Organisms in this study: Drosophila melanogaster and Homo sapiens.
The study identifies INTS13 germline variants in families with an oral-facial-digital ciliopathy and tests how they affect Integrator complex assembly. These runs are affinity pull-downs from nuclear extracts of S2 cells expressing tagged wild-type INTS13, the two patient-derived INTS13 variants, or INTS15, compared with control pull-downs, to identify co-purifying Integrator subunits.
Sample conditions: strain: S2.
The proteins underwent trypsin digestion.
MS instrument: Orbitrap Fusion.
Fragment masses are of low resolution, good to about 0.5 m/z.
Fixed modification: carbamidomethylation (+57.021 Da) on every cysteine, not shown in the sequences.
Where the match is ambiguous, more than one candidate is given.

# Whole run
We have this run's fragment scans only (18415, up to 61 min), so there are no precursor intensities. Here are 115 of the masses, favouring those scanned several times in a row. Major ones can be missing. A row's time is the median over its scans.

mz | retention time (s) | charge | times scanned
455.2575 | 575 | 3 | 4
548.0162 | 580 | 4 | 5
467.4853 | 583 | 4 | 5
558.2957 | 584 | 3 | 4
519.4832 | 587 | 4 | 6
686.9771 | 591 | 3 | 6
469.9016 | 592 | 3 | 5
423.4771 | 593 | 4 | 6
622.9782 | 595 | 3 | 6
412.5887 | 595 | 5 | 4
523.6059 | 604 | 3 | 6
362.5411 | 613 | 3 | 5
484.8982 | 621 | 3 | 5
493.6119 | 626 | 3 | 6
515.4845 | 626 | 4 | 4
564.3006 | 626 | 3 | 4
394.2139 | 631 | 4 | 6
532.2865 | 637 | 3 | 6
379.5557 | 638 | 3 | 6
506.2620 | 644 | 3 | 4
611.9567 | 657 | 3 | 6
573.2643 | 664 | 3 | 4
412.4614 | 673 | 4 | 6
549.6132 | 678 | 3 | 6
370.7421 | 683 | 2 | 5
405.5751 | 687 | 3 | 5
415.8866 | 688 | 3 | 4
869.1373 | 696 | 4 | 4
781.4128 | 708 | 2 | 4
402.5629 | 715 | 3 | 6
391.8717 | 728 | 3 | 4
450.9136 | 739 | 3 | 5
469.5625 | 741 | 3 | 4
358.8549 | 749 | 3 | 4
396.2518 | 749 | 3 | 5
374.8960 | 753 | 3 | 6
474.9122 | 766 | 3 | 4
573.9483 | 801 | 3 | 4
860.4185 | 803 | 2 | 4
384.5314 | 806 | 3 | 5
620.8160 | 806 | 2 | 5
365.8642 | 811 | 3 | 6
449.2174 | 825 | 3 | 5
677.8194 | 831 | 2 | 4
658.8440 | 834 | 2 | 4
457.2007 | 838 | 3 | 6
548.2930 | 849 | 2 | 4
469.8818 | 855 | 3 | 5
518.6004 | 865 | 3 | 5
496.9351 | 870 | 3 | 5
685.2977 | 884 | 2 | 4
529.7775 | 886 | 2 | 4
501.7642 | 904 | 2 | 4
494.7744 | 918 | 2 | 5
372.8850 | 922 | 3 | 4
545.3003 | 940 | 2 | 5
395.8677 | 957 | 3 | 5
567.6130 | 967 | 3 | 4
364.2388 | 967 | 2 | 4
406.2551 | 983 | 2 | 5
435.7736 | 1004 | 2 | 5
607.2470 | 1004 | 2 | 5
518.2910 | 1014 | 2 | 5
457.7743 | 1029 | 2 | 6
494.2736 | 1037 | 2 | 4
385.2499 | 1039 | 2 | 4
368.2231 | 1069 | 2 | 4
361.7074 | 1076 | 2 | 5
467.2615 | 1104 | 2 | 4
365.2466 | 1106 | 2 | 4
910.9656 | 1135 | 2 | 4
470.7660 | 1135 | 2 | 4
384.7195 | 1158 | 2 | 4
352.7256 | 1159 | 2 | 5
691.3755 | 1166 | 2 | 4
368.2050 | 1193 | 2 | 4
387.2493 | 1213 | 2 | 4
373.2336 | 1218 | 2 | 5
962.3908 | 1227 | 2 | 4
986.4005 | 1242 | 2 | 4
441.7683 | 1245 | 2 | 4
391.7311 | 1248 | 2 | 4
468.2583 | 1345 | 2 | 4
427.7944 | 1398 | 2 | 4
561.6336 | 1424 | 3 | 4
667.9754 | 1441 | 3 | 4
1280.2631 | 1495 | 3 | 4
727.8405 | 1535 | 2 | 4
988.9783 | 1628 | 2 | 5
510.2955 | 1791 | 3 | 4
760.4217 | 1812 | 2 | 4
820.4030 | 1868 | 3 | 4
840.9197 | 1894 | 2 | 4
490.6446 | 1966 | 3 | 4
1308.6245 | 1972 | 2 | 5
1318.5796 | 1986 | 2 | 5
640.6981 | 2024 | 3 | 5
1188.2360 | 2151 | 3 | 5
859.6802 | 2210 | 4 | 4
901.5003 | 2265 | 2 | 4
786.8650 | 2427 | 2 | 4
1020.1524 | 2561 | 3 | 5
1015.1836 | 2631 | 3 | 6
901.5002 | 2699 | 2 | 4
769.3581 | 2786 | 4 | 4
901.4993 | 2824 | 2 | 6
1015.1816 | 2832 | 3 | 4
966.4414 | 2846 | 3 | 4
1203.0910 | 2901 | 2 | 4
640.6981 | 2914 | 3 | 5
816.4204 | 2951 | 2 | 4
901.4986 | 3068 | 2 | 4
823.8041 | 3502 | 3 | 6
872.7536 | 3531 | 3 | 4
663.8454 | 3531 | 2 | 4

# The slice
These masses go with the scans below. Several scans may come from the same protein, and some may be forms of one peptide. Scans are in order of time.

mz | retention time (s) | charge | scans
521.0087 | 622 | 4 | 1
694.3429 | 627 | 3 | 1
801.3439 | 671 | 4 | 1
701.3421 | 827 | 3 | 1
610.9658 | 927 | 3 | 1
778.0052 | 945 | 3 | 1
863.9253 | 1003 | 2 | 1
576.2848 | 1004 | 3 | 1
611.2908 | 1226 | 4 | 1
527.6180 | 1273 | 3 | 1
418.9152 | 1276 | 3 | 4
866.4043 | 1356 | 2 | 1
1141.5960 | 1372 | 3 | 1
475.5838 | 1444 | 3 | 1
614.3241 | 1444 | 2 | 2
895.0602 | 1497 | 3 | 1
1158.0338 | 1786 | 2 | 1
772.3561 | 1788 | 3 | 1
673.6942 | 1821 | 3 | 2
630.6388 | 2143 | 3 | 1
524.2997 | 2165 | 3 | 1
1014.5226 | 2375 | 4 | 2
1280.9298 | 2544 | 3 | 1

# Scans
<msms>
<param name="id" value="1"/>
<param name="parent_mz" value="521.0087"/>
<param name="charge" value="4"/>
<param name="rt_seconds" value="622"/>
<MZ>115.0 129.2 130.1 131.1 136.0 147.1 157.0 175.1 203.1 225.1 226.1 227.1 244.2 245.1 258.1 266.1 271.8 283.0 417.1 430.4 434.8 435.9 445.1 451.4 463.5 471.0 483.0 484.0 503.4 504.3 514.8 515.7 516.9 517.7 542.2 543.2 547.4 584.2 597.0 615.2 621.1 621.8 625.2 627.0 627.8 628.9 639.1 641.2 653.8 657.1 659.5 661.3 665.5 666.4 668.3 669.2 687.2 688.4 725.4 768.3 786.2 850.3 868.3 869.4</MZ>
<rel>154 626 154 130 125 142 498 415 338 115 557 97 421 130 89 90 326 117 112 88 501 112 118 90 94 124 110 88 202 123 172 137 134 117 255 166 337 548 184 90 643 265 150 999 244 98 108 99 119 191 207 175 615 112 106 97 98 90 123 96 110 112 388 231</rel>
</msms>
Explained peaks:
y1 +K 147.1
y2 +P 244.2
y8 868.3
y8++ 434.8
y10++ +PK 547.4
y11++ +V 597.0
y12++ +E 661.3
y13++ +K 725.4
y16+++ +GNE 584.2
y17+++ +E 627.0
y18+++ +D 665.5
b2 +SD 203.1
b8++ 445.1
y1-H2O 129.2
y2-H2O 226.1
a2 175.1
y8 M+1 869.4
Peptide candidates:
1) SDEGNEKEVPKPQEQAAPK (very strong)

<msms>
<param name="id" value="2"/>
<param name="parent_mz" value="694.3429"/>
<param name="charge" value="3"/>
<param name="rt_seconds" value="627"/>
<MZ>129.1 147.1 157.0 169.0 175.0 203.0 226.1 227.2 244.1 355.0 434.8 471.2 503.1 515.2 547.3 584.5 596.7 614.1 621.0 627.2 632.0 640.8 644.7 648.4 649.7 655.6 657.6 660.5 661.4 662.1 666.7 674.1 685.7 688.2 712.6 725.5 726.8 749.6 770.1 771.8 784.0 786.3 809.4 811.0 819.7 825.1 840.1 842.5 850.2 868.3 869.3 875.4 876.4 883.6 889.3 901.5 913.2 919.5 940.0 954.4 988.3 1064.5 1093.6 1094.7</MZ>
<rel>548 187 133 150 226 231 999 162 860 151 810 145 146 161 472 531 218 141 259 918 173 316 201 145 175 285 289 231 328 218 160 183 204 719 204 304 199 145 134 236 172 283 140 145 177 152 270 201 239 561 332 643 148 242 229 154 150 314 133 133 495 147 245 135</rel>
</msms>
Same neutral mass as scan 1, in a different charge state and at about the same time. Recurring here: that scan's y2, y8, y8++, y10++, y11++, y12++, y13++ and y17+++.
Explained peaks:
y1 +K 147.1
y2 +P 244.1
y8 868.3
y8++ 434.8
y10 +PK 1093.6
y10++ 547.3
y11++ +V 596.7
y12++ +E 661.4
y13++ +K 725.5
y16++ +GNE 875.4
y17++ +E 940.0
y17+++ 627.2
b2 +SD 203.0
b5 +EGN 503.1
b6 +E 632.0
b8 +KE 889.3
b9 +V 988.3
b12++ +PKP 655.6
b17++ 919.5
y1-H2O 129.1
y2-H2O 226.1
b6-H2O 614.1
a2 175.0
prec-H2O+++ 688.2
y8 M+1 869.3
y10 M+1 1094.7
Peptide candidates:
1) SDEGNEKEVPKPQEQAAPK (very strong)

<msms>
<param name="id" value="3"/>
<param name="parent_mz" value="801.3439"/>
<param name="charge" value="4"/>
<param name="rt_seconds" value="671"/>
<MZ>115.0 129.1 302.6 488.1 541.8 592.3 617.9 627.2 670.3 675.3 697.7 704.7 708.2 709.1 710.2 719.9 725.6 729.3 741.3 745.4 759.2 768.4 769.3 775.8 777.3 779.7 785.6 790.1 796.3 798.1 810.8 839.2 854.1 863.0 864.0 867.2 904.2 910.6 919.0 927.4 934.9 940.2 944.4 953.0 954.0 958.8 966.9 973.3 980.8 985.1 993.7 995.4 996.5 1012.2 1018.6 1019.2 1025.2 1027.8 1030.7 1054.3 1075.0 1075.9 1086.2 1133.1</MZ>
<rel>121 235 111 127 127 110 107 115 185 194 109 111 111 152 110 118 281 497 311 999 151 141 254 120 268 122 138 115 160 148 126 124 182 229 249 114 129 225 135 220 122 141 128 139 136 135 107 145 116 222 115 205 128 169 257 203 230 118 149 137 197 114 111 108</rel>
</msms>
Explained peaks:
y8 796.3
y10 +GS 940.2
y12 +GG 1054.3
y19++ 927.4
y20++ +D 985.1
y29+++ 1030.7
b10++ 617.9
b11++ +D 675.3
b15++ 904.2
b17++ +TQ 1018.6
b18++ +L 1075.0
y1-H2O 129.1
b6-NH3 729.3
y18++ or y25+++ 863.0
Peptide candidates:
1) LSQCKEEDDEDEGDRTQLGGGSSSTGESTK (very strong)

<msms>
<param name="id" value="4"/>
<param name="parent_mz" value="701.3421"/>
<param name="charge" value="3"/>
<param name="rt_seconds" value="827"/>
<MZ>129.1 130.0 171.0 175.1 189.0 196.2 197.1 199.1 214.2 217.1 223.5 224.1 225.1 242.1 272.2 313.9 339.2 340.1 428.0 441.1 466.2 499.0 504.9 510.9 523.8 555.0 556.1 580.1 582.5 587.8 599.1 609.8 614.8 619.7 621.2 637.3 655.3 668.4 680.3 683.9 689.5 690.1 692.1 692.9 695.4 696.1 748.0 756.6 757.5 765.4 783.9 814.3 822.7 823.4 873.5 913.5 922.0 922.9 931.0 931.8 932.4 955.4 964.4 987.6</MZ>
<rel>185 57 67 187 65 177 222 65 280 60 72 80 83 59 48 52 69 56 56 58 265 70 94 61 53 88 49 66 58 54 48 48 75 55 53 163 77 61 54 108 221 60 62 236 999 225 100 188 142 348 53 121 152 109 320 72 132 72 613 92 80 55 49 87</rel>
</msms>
Explained peaks:
y1 +R 175.1
y7++ 466.2
y8++ +D 523.8
y10++ +NL 637.3
y12++ +QQ 765.4
y13++ +D 822.7
y14++ +T 873.5
y15++ +D 931.0
y16++ +L 987.6
b2 +QL 242.1
b16++ 964.4
y7-H2O 913.5
y12-H2O++ 756.6
y15-H2O++ 922.0
b2-NH3 225.1
b3-H2O 339.2
b4-NH3 441.1
a2 214.2
prec-H2O+++ 695.4
Peptide candidates:
1) QLDTDQQNLDLKEDRDR (very strong)

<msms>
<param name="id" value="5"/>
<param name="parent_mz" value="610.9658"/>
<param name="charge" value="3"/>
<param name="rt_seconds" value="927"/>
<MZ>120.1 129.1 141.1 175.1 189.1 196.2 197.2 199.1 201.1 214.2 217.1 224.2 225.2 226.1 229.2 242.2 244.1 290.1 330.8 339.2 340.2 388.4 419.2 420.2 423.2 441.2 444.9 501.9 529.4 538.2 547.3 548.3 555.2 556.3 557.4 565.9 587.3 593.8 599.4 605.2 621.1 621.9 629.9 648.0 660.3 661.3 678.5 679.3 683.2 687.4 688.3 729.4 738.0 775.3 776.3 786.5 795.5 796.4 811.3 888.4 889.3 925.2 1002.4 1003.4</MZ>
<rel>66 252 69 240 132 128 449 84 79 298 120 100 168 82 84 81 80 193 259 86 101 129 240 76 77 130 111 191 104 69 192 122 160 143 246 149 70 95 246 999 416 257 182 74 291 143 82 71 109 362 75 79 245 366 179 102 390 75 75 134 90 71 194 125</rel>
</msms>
Compared with scan 4, this peptide measures about 271.13 Da lighter. Recurring here: scan 4's b2 and y1. Shifted by that mass, divided by the ion's charge: that scan's y7++ to 330.8 (y5++ here), y8++ to 388.4 (y6++ here), y10++ to 501.9 (y8++ here), y12++ to 629.9 (y10++ here), y13++ to 687.4 (y11++ here).
Explained peaks:
y1 +R 175.1
y2 +D 290.1
y3 +E 419.2
y4 +K 547.3
y5 +L 660.3
y5++ 330.8
y6 +D 775.3
y6++ 388.4
y7 +L 888.4
y7++ 444.9
y8 +N 1002.4
y8++ 501.9
y9++ +Q 565.9
y10++ +Q 629.9
y11++ +D 687.4
y12++ +T 738.0
y13++ +D 795.5
b2 +QL 242.2
y13-H2O++ 786.5
b2-H2O 224.2
b3-H2O 339.2
b3-NH3 340.2
b4-NH3 441.2
b5-H2O 555.2
b6-H2O 683.2
b7-H2O 811.3
a2 214.2
prec-H2O+++ 605.2
y3 M+1 420.2
y5 M+1 661.3
y6 M+1 776.3
y7 M+1 889.3
y8 M+1 1003.4
Peptide candidates:
1) QLDTDQQNLDLKEDR (very strong)

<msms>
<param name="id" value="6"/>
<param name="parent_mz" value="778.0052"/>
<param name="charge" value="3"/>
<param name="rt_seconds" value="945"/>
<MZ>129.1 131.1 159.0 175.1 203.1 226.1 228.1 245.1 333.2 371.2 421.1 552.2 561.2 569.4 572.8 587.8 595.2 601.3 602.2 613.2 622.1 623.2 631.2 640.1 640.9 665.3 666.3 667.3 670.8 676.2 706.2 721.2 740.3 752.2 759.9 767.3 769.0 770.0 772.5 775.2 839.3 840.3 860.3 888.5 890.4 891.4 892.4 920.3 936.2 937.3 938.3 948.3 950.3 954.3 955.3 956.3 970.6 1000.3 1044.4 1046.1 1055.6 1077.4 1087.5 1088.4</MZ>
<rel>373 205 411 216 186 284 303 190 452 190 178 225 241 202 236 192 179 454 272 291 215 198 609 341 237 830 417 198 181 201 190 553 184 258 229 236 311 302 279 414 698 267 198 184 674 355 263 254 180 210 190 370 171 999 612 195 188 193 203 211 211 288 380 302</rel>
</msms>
Explained peaks:
y1 +R 175.1
y3 +VF 421.1
y5 +PM(ox) 665.3
y6 +S 752.2
y7 +S 839.3
y8 +D 954.3
y15+++ 595.2
y16++ +D 950.3
y17++ +T 1000.3
y18++ +S 1044.4
y19++ +S 1087.5
b2 +AS 159.0
b9 948.3
b10 +E 1077.4
b12++ +DS 640.1
y8-NH3 937.3
b11-H2O++ 587.8
b12-H2O++ 631.2
a2 131.1
a9 920.3
b4 or y5++ 333.2
y5 M+1 666.3
y7 M+1 840.3
y8 M+1 955.3
Peptide candidates:
1) ASSSTDRQDEDSVDSSPM(ox)VFR (very strong)

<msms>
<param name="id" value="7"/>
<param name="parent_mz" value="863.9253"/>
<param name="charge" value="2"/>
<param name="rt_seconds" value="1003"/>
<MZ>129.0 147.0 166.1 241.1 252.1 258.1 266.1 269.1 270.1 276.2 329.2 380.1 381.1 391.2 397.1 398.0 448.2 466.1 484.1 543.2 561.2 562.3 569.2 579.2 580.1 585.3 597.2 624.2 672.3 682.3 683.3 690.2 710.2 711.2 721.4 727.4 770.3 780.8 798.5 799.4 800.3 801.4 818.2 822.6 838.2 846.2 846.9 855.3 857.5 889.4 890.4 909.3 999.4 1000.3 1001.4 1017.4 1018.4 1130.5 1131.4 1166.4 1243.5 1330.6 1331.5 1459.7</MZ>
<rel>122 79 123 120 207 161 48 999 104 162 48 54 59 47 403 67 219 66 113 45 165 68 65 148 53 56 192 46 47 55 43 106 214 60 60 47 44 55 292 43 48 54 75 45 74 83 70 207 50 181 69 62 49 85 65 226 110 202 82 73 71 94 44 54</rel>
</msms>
Explained peaks:
y1 +K 147.0
y2 +E 276.2
y3 +D 391.2
y4 +G 448.2
y5 +L 561.2
y6 +E 690.2
y7 +Q 818.2
y8 +A 889.4
y9 +Q 1017.4
y10 +I 1130.5
y11 +L 1243.5
y12 +S 1330.6
y14++ +HQ 798.5
b2 +MH 269.1
b3 +Q 397.1
b4 +S 484.1
b5 +L 597.2
b6 +I 710.2
b8 +QA 909.3
b10 +QE 1166.4
y1-H2O 129.0
y2-H2O 258.1
y5-H2O 543.2
y6-H2O 672.3
y7-H2O 800.3
y9-H2O 999.4
b3-NH3 380.1
b4-H2O 466.1
b5-H2O 579.2
a2 241.1
a5 569.2
a6 682.3
b3 M+1 398.0
y5 M+1 562.3
b6 M+1 711.2
y8 M+1 890.4
y9 M+1 1018.4
y10 M+1 1131.4
y12 M+1 1331.5
Peptide candidates:
1) MHQSLIQAQELGDEK (very strong)

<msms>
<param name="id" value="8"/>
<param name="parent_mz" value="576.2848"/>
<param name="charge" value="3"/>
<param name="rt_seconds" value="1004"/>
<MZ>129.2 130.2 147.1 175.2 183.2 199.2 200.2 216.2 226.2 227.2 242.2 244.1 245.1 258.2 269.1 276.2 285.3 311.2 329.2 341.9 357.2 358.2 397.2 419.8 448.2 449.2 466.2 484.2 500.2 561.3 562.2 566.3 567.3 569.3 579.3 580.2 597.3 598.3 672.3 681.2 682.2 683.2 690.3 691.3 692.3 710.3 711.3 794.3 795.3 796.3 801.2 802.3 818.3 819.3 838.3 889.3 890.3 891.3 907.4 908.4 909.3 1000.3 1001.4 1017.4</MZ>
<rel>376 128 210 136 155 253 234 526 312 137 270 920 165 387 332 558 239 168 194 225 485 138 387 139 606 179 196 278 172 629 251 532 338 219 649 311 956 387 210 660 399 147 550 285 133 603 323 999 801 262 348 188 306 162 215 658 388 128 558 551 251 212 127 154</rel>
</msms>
The same neutral mass as scan 7, at another charge and at about the same time. Recurring here: scan 7's y1, y2, y4, y5, y6, y7, y8 and y9.
Explained peaks:
y1 +K 147.1
y2 +E 276.2
y4 +GD 448.2
y5 +L 561.3
y6 +E 690.3
y7 +Q 818.3
y8 +A 889.3
y9 +Q 1017.4
y10++ +I 566.3
b2 +MH 269.1
b3 +Q 397.2
b3++ 199.2
b4 +S 484.2
b5 +L 597.3
b6 +I 710.3
b7 +Q 838.3
b7++ 419.8
y6-H2O 672.3
y9-H2O++ 500.2
b4-H2O 466.2
b5-H2O 579.3
a5 569.3
y4 M+1 449.2
y5 M+1 562.2
b5-H2O M+1 580.2
b5 M+1 598.3
y6 M+1 691.3
b6 M+1 711.3
y7 M+1 819.3
y8 M+1 890.3
Peptide candidates:
1) MHQSLIQAQELGDEK (very strong)

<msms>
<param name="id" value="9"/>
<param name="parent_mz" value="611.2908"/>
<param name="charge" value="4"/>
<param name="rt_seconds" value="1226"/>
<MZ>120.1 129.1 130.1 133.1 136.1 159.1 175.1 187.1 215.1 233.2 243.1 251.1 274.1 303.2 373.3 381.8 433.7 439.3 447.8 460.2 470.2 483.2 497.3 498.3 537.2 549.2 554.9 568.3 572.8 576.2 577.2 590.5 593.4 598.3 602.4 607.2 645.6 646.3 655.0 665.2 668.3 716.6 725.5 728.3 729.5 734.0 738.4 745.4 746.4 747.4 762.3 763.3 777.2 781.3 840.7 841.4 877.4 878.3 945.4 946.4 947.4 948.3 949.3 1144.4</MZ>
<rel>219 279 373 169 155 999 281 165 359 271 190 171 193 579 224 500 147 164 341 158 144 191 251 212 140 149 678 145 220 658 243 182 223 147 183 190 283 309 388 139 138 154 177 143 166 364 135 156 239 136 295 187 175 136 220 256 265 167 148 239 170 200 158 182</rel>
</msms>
Explained peaks:
y1 +R 175.1
y2 +K 303.2
y5 +GTD 576.2
y6++ +W 381.8
y7 +D 877.4
y8 +A 948.3
y11++ +ISW 668.3
y12++ +D 725.5
y18+++ 734.0
b2 +LE 243.1
b7++ 447.8
b8++ +V 497.3
b11++ +DIS 655.0
a2 215.1
b9++ or y14+++ 554.9
b10-H2O++ or y10-H2O++ 602.4
y6 or b6-H2O 762.3
imm. W 159.1
y5 M+1 577.2
y7 M+1 878.3
Peptide candidates:
1) LEEDRHNVDISWADWGTDKR (very strong)

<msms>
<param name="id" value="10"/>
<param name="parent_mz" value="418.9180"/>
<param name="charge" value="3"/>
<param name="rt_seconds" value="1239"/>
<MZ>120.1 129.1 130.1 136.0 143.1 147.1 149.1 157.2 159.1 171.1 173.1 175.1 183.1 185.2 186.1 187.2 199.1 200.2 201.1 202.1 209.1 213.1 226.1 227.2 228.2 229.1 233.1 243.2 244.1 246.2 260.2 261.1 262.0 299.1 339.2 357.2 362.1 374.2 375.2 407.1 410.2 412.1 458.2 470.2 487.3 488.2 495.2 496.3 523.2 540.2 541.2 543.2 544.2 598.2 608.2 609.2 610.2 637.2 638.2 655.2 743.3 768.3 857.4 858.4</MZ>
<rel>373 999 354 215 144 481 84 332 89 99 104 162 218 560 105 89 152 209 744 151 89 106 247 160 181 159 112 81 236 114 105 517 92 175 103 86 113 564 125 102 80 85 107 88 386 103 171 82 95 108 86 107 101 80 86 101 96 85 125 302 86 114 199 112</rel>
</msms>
Explained peaks:
y1 +K 147.1
y2 +N 261.1
y3 +L 374.2
y4 +L 487.3
b3 +DLK 357.2
b6 +PSN 655.2
b7 +L 768.3
y1-H2O 129.1
y4-NH3 470.2
b3-H2O 339.2
b5-H2O 523.2
a2 201.1
y4++ or y2-NH3 244.1
y3 M+1 375.2
y4 M+1 488.2
Peptide candidates:
1) DLKPSNLLLNK (very strong)

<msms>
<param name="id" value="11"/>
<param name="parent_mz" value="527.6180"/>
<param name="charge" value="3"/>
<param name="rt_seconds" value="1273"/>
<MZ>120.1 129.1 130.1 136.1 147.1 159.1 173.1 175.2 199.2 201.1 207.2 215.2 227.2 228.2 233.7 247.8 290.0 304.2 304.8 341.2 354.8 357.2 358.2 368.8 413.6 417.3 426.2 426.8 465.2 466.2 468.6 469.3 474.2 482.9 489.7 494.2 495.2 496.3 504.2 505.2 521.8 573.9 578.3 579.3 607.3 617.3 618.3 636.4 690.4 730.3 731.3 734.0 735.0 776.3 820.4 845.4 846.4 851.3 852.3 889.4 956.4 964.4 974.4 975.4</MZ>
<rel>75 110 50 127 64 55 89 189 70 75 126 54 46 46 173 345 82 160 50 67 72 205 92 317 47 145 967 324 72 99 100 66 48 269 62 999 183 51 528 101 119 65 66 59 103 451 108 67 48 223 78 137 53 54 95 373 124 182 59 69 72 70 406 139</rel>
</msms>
Explained peaks:
y1 +R 175.2
y2 +E 304.2
y3 +L 417.3
y4 +S 504.2
y5 +L 617.3
y6 +L 730.3
y7 +D 845.4
y8 +E 974.4
b2 +RA 228.2
b3 +E 357.2
b4 +H 494.2
b4++ 247.8
b5 +I 607.3
b6++ +E 368.8
b7 +D 851.3
b7++ 426.2
b8 +L 964.4
b8++ 482.9
a1 129.1
a4 466.2
prec-H2O+++ 521.8
b4 M+1 495.2
y4 M+1 505.2
y5 M+1 618.3
y6 M+1 731.3
y7 M+1 846.4
b7 M+1 852.3
y8 M+1 975.4
Peptide candidates:
1) RAEHIEDLLSLER (very strong)

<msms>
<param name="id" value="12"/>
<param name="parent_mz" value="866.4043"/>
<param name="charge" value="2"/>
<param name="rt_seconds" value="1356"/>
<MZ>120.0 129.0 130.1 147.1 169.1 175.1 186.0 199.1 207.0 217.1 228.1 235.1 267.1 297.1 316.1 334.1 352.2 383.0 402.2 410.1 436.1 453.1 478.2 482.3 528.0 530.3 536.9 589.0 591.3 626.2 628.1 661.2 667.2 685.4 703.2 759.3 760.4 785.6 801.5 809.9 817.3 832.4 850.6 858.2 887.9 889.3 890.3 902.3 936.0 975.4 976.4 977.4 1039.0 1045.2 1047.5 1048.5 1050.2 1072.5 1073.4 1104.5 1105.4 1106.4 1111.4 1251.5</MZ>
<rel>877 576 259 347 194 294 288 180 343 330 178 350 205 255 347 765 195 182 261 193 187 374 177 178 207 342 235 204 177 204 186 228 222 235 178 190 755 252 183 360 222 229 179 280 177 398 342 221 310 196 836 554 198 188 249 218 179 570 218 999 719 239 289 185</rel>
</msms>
Explained peaks:
y1 +K 147.1
y4 +GVV 402.2
y6 +GA 530.3
y9 +SNT 832.4
y10 +G 889.3
y11 +S 976.4
y12 +A 1047.5
y13 +G 1104.5
y14 +F 1251.5
y14++ 626.2
b3 +MSD 334.1
b5 +FF 628.1
y1-H2O 129.0
y2-H2O 228.1
b3-H2O 316.1
b6-H2O 667.2
imm. F 120.0
y11 M+1 977.4
y13 M+1 1105.4
Peptide candidates:
1) MSDFFGASGSNTGAGVVK (very strong)

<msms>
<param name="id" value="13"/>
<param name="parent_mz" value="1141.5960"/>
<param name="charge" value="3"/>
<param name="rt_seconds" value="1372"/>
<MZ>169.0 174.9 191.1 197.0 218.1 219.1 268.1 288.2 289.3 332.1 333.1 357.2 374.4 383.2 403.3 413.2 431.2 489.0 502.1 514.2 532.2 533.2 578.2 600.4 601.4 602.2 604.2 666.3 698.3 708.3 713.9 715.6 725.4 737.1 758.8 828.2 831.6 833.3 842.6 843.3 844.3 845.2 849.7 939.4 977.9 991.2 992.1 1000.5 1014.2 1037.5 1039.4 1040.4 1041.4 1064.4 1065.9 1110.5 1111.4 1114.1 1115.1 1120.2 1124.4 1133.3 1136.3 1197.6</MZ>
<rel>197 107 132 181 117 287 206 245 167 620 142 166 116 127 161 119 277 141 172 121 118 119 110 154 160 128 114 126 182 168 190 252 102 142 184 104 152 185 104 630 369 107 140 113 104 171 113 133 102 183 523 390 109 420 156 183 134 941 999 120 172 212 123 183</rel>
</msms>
Explained peaks:
y2 +AK 218.1
y8 843.3
y10 +PV 1039.4
y11 +A 1110.5
y12 +S 1197.6
y14++ +PT 698.3
y21++ 1000.5
b2 +SM 219.1
b3 +I 332.1
b4 +V 431.2
b5 +T 532.2
y4-NH3 357.2
b5-H2O 514.2
a2 191.1
y22++ or b11-H2O 1064.4
y8 M+1 844.3
y10 M+1 1040.4
y11 M+1 1111.4
Peptide candidates:
1) SMIVTSSSTSTITKPAPAPVAPTSAPVPEQN(deam)GVAK (strong)

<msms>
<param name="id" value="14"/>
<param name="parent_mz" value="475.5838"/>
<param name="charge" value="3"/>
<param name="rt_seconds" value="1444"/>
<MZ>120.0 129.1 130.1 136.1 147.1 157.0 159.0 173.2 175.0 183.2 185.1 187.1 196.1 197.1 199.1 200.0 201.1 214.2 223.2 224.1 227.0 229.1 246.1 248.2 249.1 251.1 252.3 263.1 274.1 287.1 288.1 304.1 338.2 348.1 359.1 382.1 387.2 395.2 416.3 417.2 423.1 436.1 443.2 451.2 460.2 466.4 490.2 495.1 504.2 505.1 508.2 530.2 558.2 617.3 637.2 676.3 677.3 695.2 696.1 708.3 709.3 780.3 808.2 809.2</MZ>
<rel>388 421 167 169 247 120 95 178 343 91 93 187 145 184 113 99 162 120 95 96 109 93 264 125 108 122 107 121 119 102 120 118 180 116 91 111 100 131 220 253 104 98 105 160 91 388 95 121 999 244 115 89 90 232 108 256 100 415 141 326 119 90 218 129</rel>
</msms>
Against scan 11, this peptide measures about 156.10 Da lighter. Recurring here: scan 11's y1, y2, y3, y4 and y5. Shifted by that mass, divided by the ion's charge: that scan's b3 to 201.1 (b2 here), b4 to 338.2 (b3 here), b5 to 451.2 (b4 here), b7 to 695.2 (b6 here), b7++ to 348.1 (b6++ here).
Explained peaks:
y1 +R 175.0
y2 +E 304.1
y3 +L 417.2
y4 +S 504.2
y5 +L 617.3
b2 +AE 201.1
b3 +H 338.2
b4 +I 451.2
b6 +ED 695.2
b6++ 348.1
y1-H2O 157.0
y2-NH3 287.1
y4 M+1 505.1
b6 M+1 696.1
Peptide candidates:
1) AEHIEDLLSLER (very strong)

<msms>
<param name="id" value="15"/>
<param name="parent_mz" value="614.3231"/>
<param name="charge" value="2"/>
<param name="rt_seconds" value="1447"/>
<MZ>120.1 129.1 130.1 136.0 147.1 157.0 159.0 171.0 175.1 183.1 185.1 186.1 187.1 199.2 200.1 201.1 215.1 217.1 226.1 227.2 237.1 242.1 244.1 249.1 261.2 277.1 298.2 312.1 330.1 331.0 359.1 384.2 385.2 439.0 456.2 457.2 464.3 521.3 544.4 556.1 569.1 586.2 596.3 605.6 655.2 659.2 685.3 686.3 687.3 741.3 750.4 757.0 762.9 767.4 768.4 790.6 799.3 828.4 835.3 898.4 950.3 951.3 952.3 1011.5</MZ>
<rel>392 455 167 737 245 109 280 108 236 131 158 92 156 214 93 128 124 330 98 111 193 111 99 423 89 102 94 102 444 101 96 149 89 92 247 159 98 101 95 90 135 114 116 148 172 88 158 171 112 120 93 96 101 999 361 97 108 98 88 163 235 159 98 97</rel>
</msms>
Explained peaks:
y1 +R 175.1
y3 +SP 359.1
y4 +P 456.2
y7 +PTI 767.4
y7++ 384.2
y8 +M 898.4
y9 +L 1011.5
b2 +TD 217.1
b3 +L 330.1
b6 +MPT 659.2
y1-H2O 157.0
b3-H2O 312.1
y7 M+1 768.4
Peptide candidates:
1) TDLMPTIPSPR (very strong)

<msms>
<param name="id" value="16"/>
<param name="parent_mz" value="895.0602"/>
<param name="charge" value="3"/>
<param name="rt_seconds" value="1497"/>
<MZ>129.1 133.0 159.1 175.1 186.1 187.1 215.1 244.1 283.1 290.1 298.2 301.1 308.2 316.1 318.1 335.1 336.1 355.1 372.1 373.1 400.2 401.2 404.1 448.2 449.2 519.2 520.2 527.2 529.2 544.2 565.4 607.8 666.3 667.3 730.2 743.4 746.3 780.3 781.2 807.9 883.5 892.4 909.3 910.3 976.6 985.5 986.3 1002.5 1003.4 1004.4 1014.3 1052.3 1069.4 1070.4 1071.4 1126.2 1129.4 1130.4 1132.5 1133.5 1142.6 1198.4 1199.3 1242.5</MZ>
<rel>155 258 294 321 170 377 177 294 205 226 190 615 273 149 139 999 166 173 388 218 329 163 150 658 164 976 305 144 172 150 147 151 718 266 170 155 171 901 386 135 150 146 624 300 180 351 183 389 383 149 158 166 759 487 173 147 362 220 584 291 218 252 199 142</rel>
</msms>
Explained peaks:
y1 +R 175.1
y2 +C 335.1
y3 +I 448.2
y4 +A 519.2
y5 +F 666.3
y6 +N 780.3
y7 +E 909.3
y8 +C 1069.4
y9 +E 1198.4
y15++ 985.5
y17++ +WQ 1142.6
b2 +VS 187.1
b3 +N 301.1
b4 +V 400.2
b8 1014.3
b9 +D 1129.4
b9++ 565.4
b10 +I 1242.5
b12++ +NE 743.4
b13++ +E 807.9
y2-NH3 318.1
y8-NH3 1052.3
b3-H2O 283.1
imm. W 159.1
y3 M+1 449.2
y4 M+1 520.2
y5 M+1 667.3
y6 M+1 781.2
y7 M+1 910.3
y8 M+1 1070.4
b9 M+1 1130.4
y9 M+1 1199.3
Peptide candidates:
1) VSNVWQHYDINEECENFAICR (very strong)

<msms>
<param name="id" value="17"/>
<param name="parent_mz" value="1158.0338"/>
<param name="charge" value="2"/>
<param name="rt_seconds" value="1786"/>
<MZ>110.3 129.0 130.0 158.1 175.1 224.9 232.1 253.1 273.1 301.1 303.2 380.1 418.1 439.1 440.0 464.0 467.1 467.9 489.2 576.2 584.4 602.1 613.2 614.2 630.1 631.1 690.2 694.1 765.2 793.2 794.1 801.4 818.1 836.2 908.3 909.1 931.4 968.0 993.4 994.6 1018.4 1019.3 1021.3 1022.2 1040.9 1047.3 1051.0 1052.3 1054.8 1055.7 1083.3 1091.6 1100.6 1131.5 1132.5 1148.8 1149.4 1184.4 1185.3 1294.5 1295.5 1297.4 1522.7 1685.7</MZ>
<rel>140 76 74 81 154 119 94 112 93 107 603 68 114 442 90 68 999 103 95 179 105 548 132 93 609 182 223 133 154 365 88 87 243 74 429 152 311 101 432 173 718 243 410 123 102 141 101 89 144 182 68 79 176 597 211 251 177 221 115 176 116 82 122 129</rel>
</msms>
Explained peaks:
y1 +R 175.1
y2 +G 232.1
y3 +A 303.2
y4 +D 418.1
y5 +A 489.2
y6 +S 576.2
y7 +N 690.2
y8 +Q 818.1
y9 +L 931.4
y10 +S 1018.4
y11 +L 1131.5
y12 +Y 1294.5
y14 +DL 1522.7
y15 +Y 1685.7
y17++ +HY 993.4
y18++ +D 1051.0
y19++ +V 1100.6
b4 467.1
b5 +Y 630.1
b6 +Y 793.2
b7 +D 908.3
b8 +L 1021.3
b9 +Y 1184.4
b10 +L 1297.4
y1-NH3 158.1
y19-H2O++ 1091.6
a4 439.1
a5 602.1
a6 765.2
prec-H2O++ 1148.8
b4 M+1 467.9
b5 M+1 631.1
b6 M+1 794.1
b7 M+1 909.1
y10 M+1 1019.3
b8 M+1 1022.2
y11 M+1 1132.5
b9 M+1 1185.3
y12 M+1 1295.5
Peptide candidates:
1) DVDHYYDLYLSLQNSADAGR (very strong)

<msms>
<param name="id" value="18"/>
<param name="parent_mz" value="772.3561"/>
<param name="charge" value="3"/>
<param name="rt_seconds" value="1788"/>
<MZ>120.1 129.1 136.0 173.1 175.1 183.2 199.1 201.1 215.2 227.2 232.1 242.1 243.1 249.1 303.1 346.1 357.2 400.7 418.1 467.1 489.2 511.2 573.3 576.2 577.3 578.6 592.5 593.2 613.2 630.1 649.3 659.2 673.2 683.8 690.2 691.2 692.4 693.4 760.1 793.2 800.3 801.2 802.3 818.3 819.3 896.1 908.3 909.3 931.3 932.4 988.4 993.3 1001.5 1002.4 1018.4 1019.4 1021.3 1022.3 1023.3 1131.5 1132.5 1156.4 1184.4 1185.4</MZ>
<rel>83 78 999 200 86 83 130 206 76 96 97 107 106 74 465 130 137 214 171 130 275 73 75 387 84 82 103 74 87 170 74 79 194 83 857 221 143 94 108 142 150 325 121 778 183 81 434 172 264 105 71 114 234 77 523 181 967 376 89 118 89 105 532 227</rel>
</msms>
The same neutral mass as scan 17, in a different charge state and at about the same time. Recurring here: that scan's y4, y5, y6, y7, y8, y9, y10 and y11.
Explained peaks:
y1 +R 175.1
y2 +G 232.1
y3 +A 303.1
y4 +D 418.1
y5 +A 489.2
y6 +S 576.2
y7 +N 690.2
y8 +Q 818.3
y9 +L 931.3
y10 +S 1018.4
y11 +L 1131.5
b4 467.1
b5 +Y 630.1
b6 +Y 793.2
b7 +D 908.3
b8 +L 1021.3
b8++ 511.2
b9 +Y 1184.4
b9++ 593.2
b10++ +L 649.3
y7-NH3 673.2
y8-H2O 800.3
y8-NH3 801.2
b11-H2O++ 683.8
y17++ or a8 993.3
imm. Y 136.0
y6 M+1 577.3
y7 M+1 691.2
y8-NH3 M+1 802.3
y8 M+1 819.3
b7 M+1 909.3
y9 M+1 932.4
y10 M+1 1019.4
b8 M+1 1022.3
y11 M+1 1132.5
b9 M+1 1185.4
Peptide candidates:
1) DVDHYYDLYLSLQNSADAGR (very strong)

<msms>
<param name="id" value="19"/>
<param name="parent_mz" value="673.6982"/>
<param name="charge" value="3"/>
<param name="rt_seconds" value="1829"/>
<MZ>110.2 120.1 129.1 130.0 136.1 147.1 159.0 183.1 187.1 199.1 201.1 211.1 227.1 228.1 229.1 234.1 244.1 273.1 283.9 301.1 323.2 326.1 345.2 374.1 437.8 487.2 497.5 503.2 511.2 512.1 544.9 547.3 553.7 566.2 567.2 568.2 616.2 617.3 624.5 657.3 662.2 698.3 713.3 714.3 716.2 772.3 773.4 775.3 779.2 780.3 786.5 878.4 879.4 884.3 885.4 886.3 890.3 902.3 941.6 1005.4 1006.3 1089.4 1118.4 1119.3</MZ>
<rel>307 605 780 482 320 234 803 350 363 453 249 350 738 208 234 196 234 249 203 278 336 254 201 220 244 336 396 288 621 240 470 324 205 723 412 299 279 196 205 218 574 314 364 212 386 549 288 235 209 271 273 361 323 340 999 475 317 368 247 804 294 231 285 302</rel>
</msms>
Explained peaks:
y5 503.2
y6 +L 616.2
y8 +GV 772.3
y9 +L 885.4
y17++ 941.6
b2 +HY 301.1
b5 +LDQ 657.3
b7 +LN 884.3
b10++ +HIL 624.5
y2-H2O 244.1
a2 273.1
b8++ or b4-H2O 511.2
imm. Y 136.1
y8 M+1 773.4
y9 M+1 886.3
Peptide candidates:
1) HYLDQLNHILGVLGSPSR (very strong)

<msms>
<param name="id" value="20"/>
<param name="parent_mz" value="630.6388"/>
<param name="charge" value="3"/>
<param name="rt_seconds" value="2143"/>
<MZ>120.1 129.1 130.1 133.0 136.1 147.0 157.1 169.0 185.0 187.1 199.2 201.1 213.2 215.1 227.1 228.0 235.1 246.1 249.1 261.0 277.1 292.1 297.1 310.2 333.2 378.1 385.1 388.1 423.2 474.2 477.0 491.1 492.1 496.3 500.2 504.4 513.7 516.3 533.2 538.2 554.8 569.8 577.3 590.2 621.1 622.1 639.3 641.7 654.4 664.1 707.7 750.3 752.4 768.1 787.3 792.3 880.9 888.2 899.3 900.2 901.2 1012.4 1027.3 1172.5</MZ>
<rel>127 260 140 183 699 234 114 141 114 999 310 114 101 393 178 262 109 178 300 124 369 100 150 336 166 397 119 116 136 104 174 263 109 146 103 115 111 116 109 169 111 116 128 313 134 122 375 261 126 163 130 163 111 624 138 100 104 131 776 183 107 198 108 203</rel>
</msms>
Explained peaks:
y1 +K 147.0
y2 +Y 310.2
y3 +L 423.2
y4 +D 538.2
y5 +T 639.3
y6 +E 768.1
y7 +M 899.3
y8 +L 1012.4
y9 +C 1172.5
b2 +DV 215.1
b3 +Y 378.1
b4 +I 491.1
b5 +V 590.2
b8++ +QCL 496.3
y1-H2O 129.1
y6-H2O 750.3
a2 187.1
imm. Y 136.1
b4 M+1 492.1
y7 M+1 900.2
Peptide candidates:
1) DVYIVQCLMETDLYK (very strong)

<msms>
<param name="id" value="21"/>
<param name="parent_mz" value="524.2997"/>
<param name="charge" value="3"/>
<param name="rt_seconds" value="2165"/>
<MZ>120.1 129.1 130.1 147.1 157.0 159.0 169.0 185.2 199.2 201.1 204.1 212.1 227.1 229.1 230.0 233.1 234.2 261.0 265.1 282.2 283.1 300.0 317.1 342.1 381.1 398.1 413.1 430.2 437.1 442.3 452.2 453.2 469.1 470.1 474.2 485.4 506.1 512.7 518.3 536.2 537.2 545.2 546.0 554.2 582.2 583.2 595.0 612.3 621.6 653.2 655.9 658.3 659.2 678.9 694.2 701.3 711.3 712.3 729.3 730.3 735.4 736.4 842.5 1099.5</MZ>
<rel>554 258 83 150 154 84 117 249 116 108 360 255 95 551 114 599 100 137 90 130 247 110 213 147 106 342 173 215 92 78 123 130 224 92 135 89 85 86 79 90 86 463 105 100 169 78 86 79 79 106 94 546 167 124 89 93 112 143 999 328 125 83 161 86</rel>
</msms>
Explained peaks:
y1 +K 147.1
y2 +G 204.1
y3 +L 317.1
y3++ 159.0
y4 +L 430.2
y5 +D 545.2
y8 +LAL 842.5
y11 +ADA 1099.5
y13++ +PN 655.9
b2 +LF 261.0
y1-H2O 129.1
a2 233.1
b6 or y6 658.3
prec-H2O+++ 518.3
imm. F 120.1
y5 M+1 546.0
Peptide candidates:
1) LFPNADALALDLLGK (very strong)

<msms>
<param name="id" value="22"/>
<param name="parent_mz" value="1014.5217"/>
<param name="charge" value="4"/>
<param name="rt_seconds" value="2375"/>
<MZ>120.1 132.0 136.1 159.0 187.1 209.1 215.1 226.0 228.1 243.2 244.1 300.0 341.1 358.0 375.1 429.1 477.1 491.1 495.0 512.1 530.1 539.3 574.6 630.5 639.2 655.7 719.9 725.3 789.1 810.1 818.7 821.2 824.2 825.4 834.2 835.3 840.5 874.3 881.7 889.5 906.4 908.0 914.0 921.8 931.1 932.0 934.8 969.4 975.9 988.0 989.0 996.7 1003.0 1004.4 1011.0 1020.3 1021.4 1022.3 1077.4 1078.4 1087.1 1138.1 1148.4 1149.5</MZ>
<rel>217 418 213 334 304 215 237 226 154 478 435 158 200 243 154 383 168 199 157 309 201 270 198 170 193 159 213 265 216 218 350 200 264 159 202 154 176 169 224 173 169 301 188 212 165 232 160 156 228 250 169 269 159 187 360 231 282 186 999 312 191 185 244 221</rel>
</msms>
Explained peaks:
y2 +PK 244.1
y3 +M 375.1
y4 +H 512.1
y6 +NV 725.3
y7 +V 824.2
y9 +PV 1020.3
y10 +G 1077.4
y10++ 539.3
y11 +A 1148.4
y15++ 818.7
y17++ +WE 975.9
y24+++ 908.0
b2 +NQ 243.2
b3 +D 358.0
b4 +A 429.1
b5 +T 530.1
b17++ 889.5
b19++ +TL 996.7
b18-H2O++ 931.1
a2 or b4++ 215.1
y2-H2O or b2-NH3 226.0
imm. F 120.1
imm. Y 136.1
imm. W 159.0
y10 M+1 1078.4
y11 M+1 1149.5
Peptide candidates:
1) NQDATIYAGGLDDKVSETLLWELFVQAGPVVNVHMPK (very strong)

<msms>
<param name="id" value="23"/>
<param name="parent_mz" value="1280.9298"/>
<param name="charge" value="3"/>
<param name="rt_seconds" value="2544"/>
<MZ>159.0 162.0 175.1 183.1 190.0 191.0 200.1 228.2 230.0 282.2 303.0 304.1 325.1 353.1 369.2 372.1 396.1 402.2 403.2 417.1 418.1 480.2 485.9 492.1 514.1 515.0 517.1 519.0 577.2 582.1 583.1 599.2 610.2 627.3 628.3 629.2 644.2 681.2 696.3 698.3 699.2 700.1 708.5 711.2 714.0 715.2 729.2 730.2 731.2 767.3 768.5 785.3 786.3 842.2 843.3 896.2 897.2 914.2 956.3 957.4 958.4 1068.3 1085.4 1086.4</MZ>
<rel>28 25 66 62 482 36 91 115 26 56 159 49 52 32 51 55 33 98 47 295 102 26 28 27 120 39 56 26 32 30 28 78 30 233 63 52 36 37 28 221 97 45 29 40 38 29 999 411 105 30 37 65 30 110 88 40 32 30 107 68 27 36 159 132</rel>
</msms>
Explained peaks:
y1 +R 175.1
y3 +VQ 402.2
y4 +D 517.1
y6 +PD 729.2
y7 +L 842.2
y8 +N 956.3
y9 +E 1085.4
b1 +(ac)-M(ox) 190.0
b3 +IN 417.1
b4 +P 514.1
b5 +I 627.3
b6 +A 698.3
b7 +S 785.3
y6-H2O 711.2
b5-NH3 610.2
b7-H2O 767.3
a1 162.0
a5 599.2
y2 or b2 303.0
b3 M+1 418.1
b4 M+1 515.0
b5 M+1 628.3
b6 M+1 699.2
y6 M+1 730.2
b7 M+1 786.3
y8 M+1 957.4
y9 M+1 1086.4
Peptide candidates:
1) (ac)-M(ox)INPIASESEAINSATYVDNYIDSVENLPDDVQR (strong)

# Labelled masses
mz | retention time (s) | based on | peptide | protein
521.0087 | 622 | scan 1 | SDEGNEKEVPKPQEQAAPK | ens
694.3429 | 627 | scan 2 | SDEGNEKEVPKPQEQAAPK | ens
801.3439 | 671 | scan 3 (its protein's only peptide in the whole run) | LSQCKEEDDEDEGDRTQLGGGSSSTGESTK | SNF4Agamma (rests on one peptide)
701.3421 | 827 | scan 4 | QLDTDQQNLDLKEDRDR | Inhibitor of growth protein (Q9VEF5)
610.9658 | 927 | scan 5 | QLDTDQQNLDLKEDR | Inhibitor of growth protein (Q9VEF5)
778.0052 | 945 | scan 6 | ASSSTDRQDEDSVDSSPM(ox)VFR | ens
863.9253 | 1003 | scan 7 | MHQSLIQAQELGDEK | Inhibitor of growth protein (Q9VEF5)
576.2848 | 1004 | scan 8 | MHQSLIQAQELGDEK | Inhibitor of growth protein (Q9VEF5)
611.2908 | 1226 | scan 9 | LEEDRHNVDISWADWGTDKR | Brms1
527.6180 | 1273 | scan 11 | RAEHIEDLLSLER | Brms1
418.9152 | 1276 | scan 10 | DLKPSNLLLNK | rl
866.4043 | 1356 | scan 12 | MSDFFGASGSNTGAGVVK | Taf7
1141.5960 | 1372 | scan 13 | SMIVTSSSTSTITKPAPAPVAPTSAPVPEQN(deam)GVAK | ens
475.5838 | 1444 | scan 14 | AEHIEDLLSLER | Brms1
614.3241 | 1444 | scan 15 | TDLMPTIPSPR | ens
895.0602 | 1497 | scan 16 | VSNVWQHYDINEECENFAICR | BEAF-32
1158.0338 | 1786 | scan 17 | DVDHYYDLYLSLQNSADAGR | Inhibitor of growth protein (Q9VEF5)
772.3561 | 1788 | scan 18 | DVDHYYDLYLSLQNSADAGR | Inhibitor of growth protein (Q9VEF5)
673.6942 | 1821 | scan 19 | HYLDQLNHILGVLGSPSR | rl
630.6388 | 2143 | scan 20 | DVYIVQCLMETDLYK | rl
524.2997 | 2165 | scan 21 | LFPNADALALDLLGK | rl
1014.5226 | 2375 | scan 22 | NQDATIYAGGLDDKVSETLLWELFVQAGPVVNVHMPK | Spx
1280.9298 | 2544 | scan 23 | (ac)-M(ox)INPIASESEAINSATYVDNYIDSVENLPDDVQR | Inhibitor of growth protein (Q9VEF5)

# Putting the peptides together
- Scans 1, 2, 6, 13 and 15: 4 peptides of Ensconsin, isoform K (ens, M9PE93). These scans cover residues 194-214, 221-231, 526-560 and 631-649 of its 1015 residues.
- Scans 4, 5, 7, 8, 17, 18 and 23: 5 peptides of Inhibitor of growth protein (Dmel\CG7379, Q9VEF5). These scans cover residues 1-34, 52-71, 79-93 and 110-126 of its 433 residues.
- Scans 9, 11 and 14: 3 peptides of BRMS1 transcriptional repressor (Brms1, Q9VYI2). These scans cover residues 56-68 and 166-185 of its 259 residues.
- Scans 10, 19, 20 and 21: 4 peptides of Mitogen-activated protein kinase ERK-A (rl, P40417). These scans cover residues 113-127, 162-172, 245-262 and 291-305 of its 376 residues.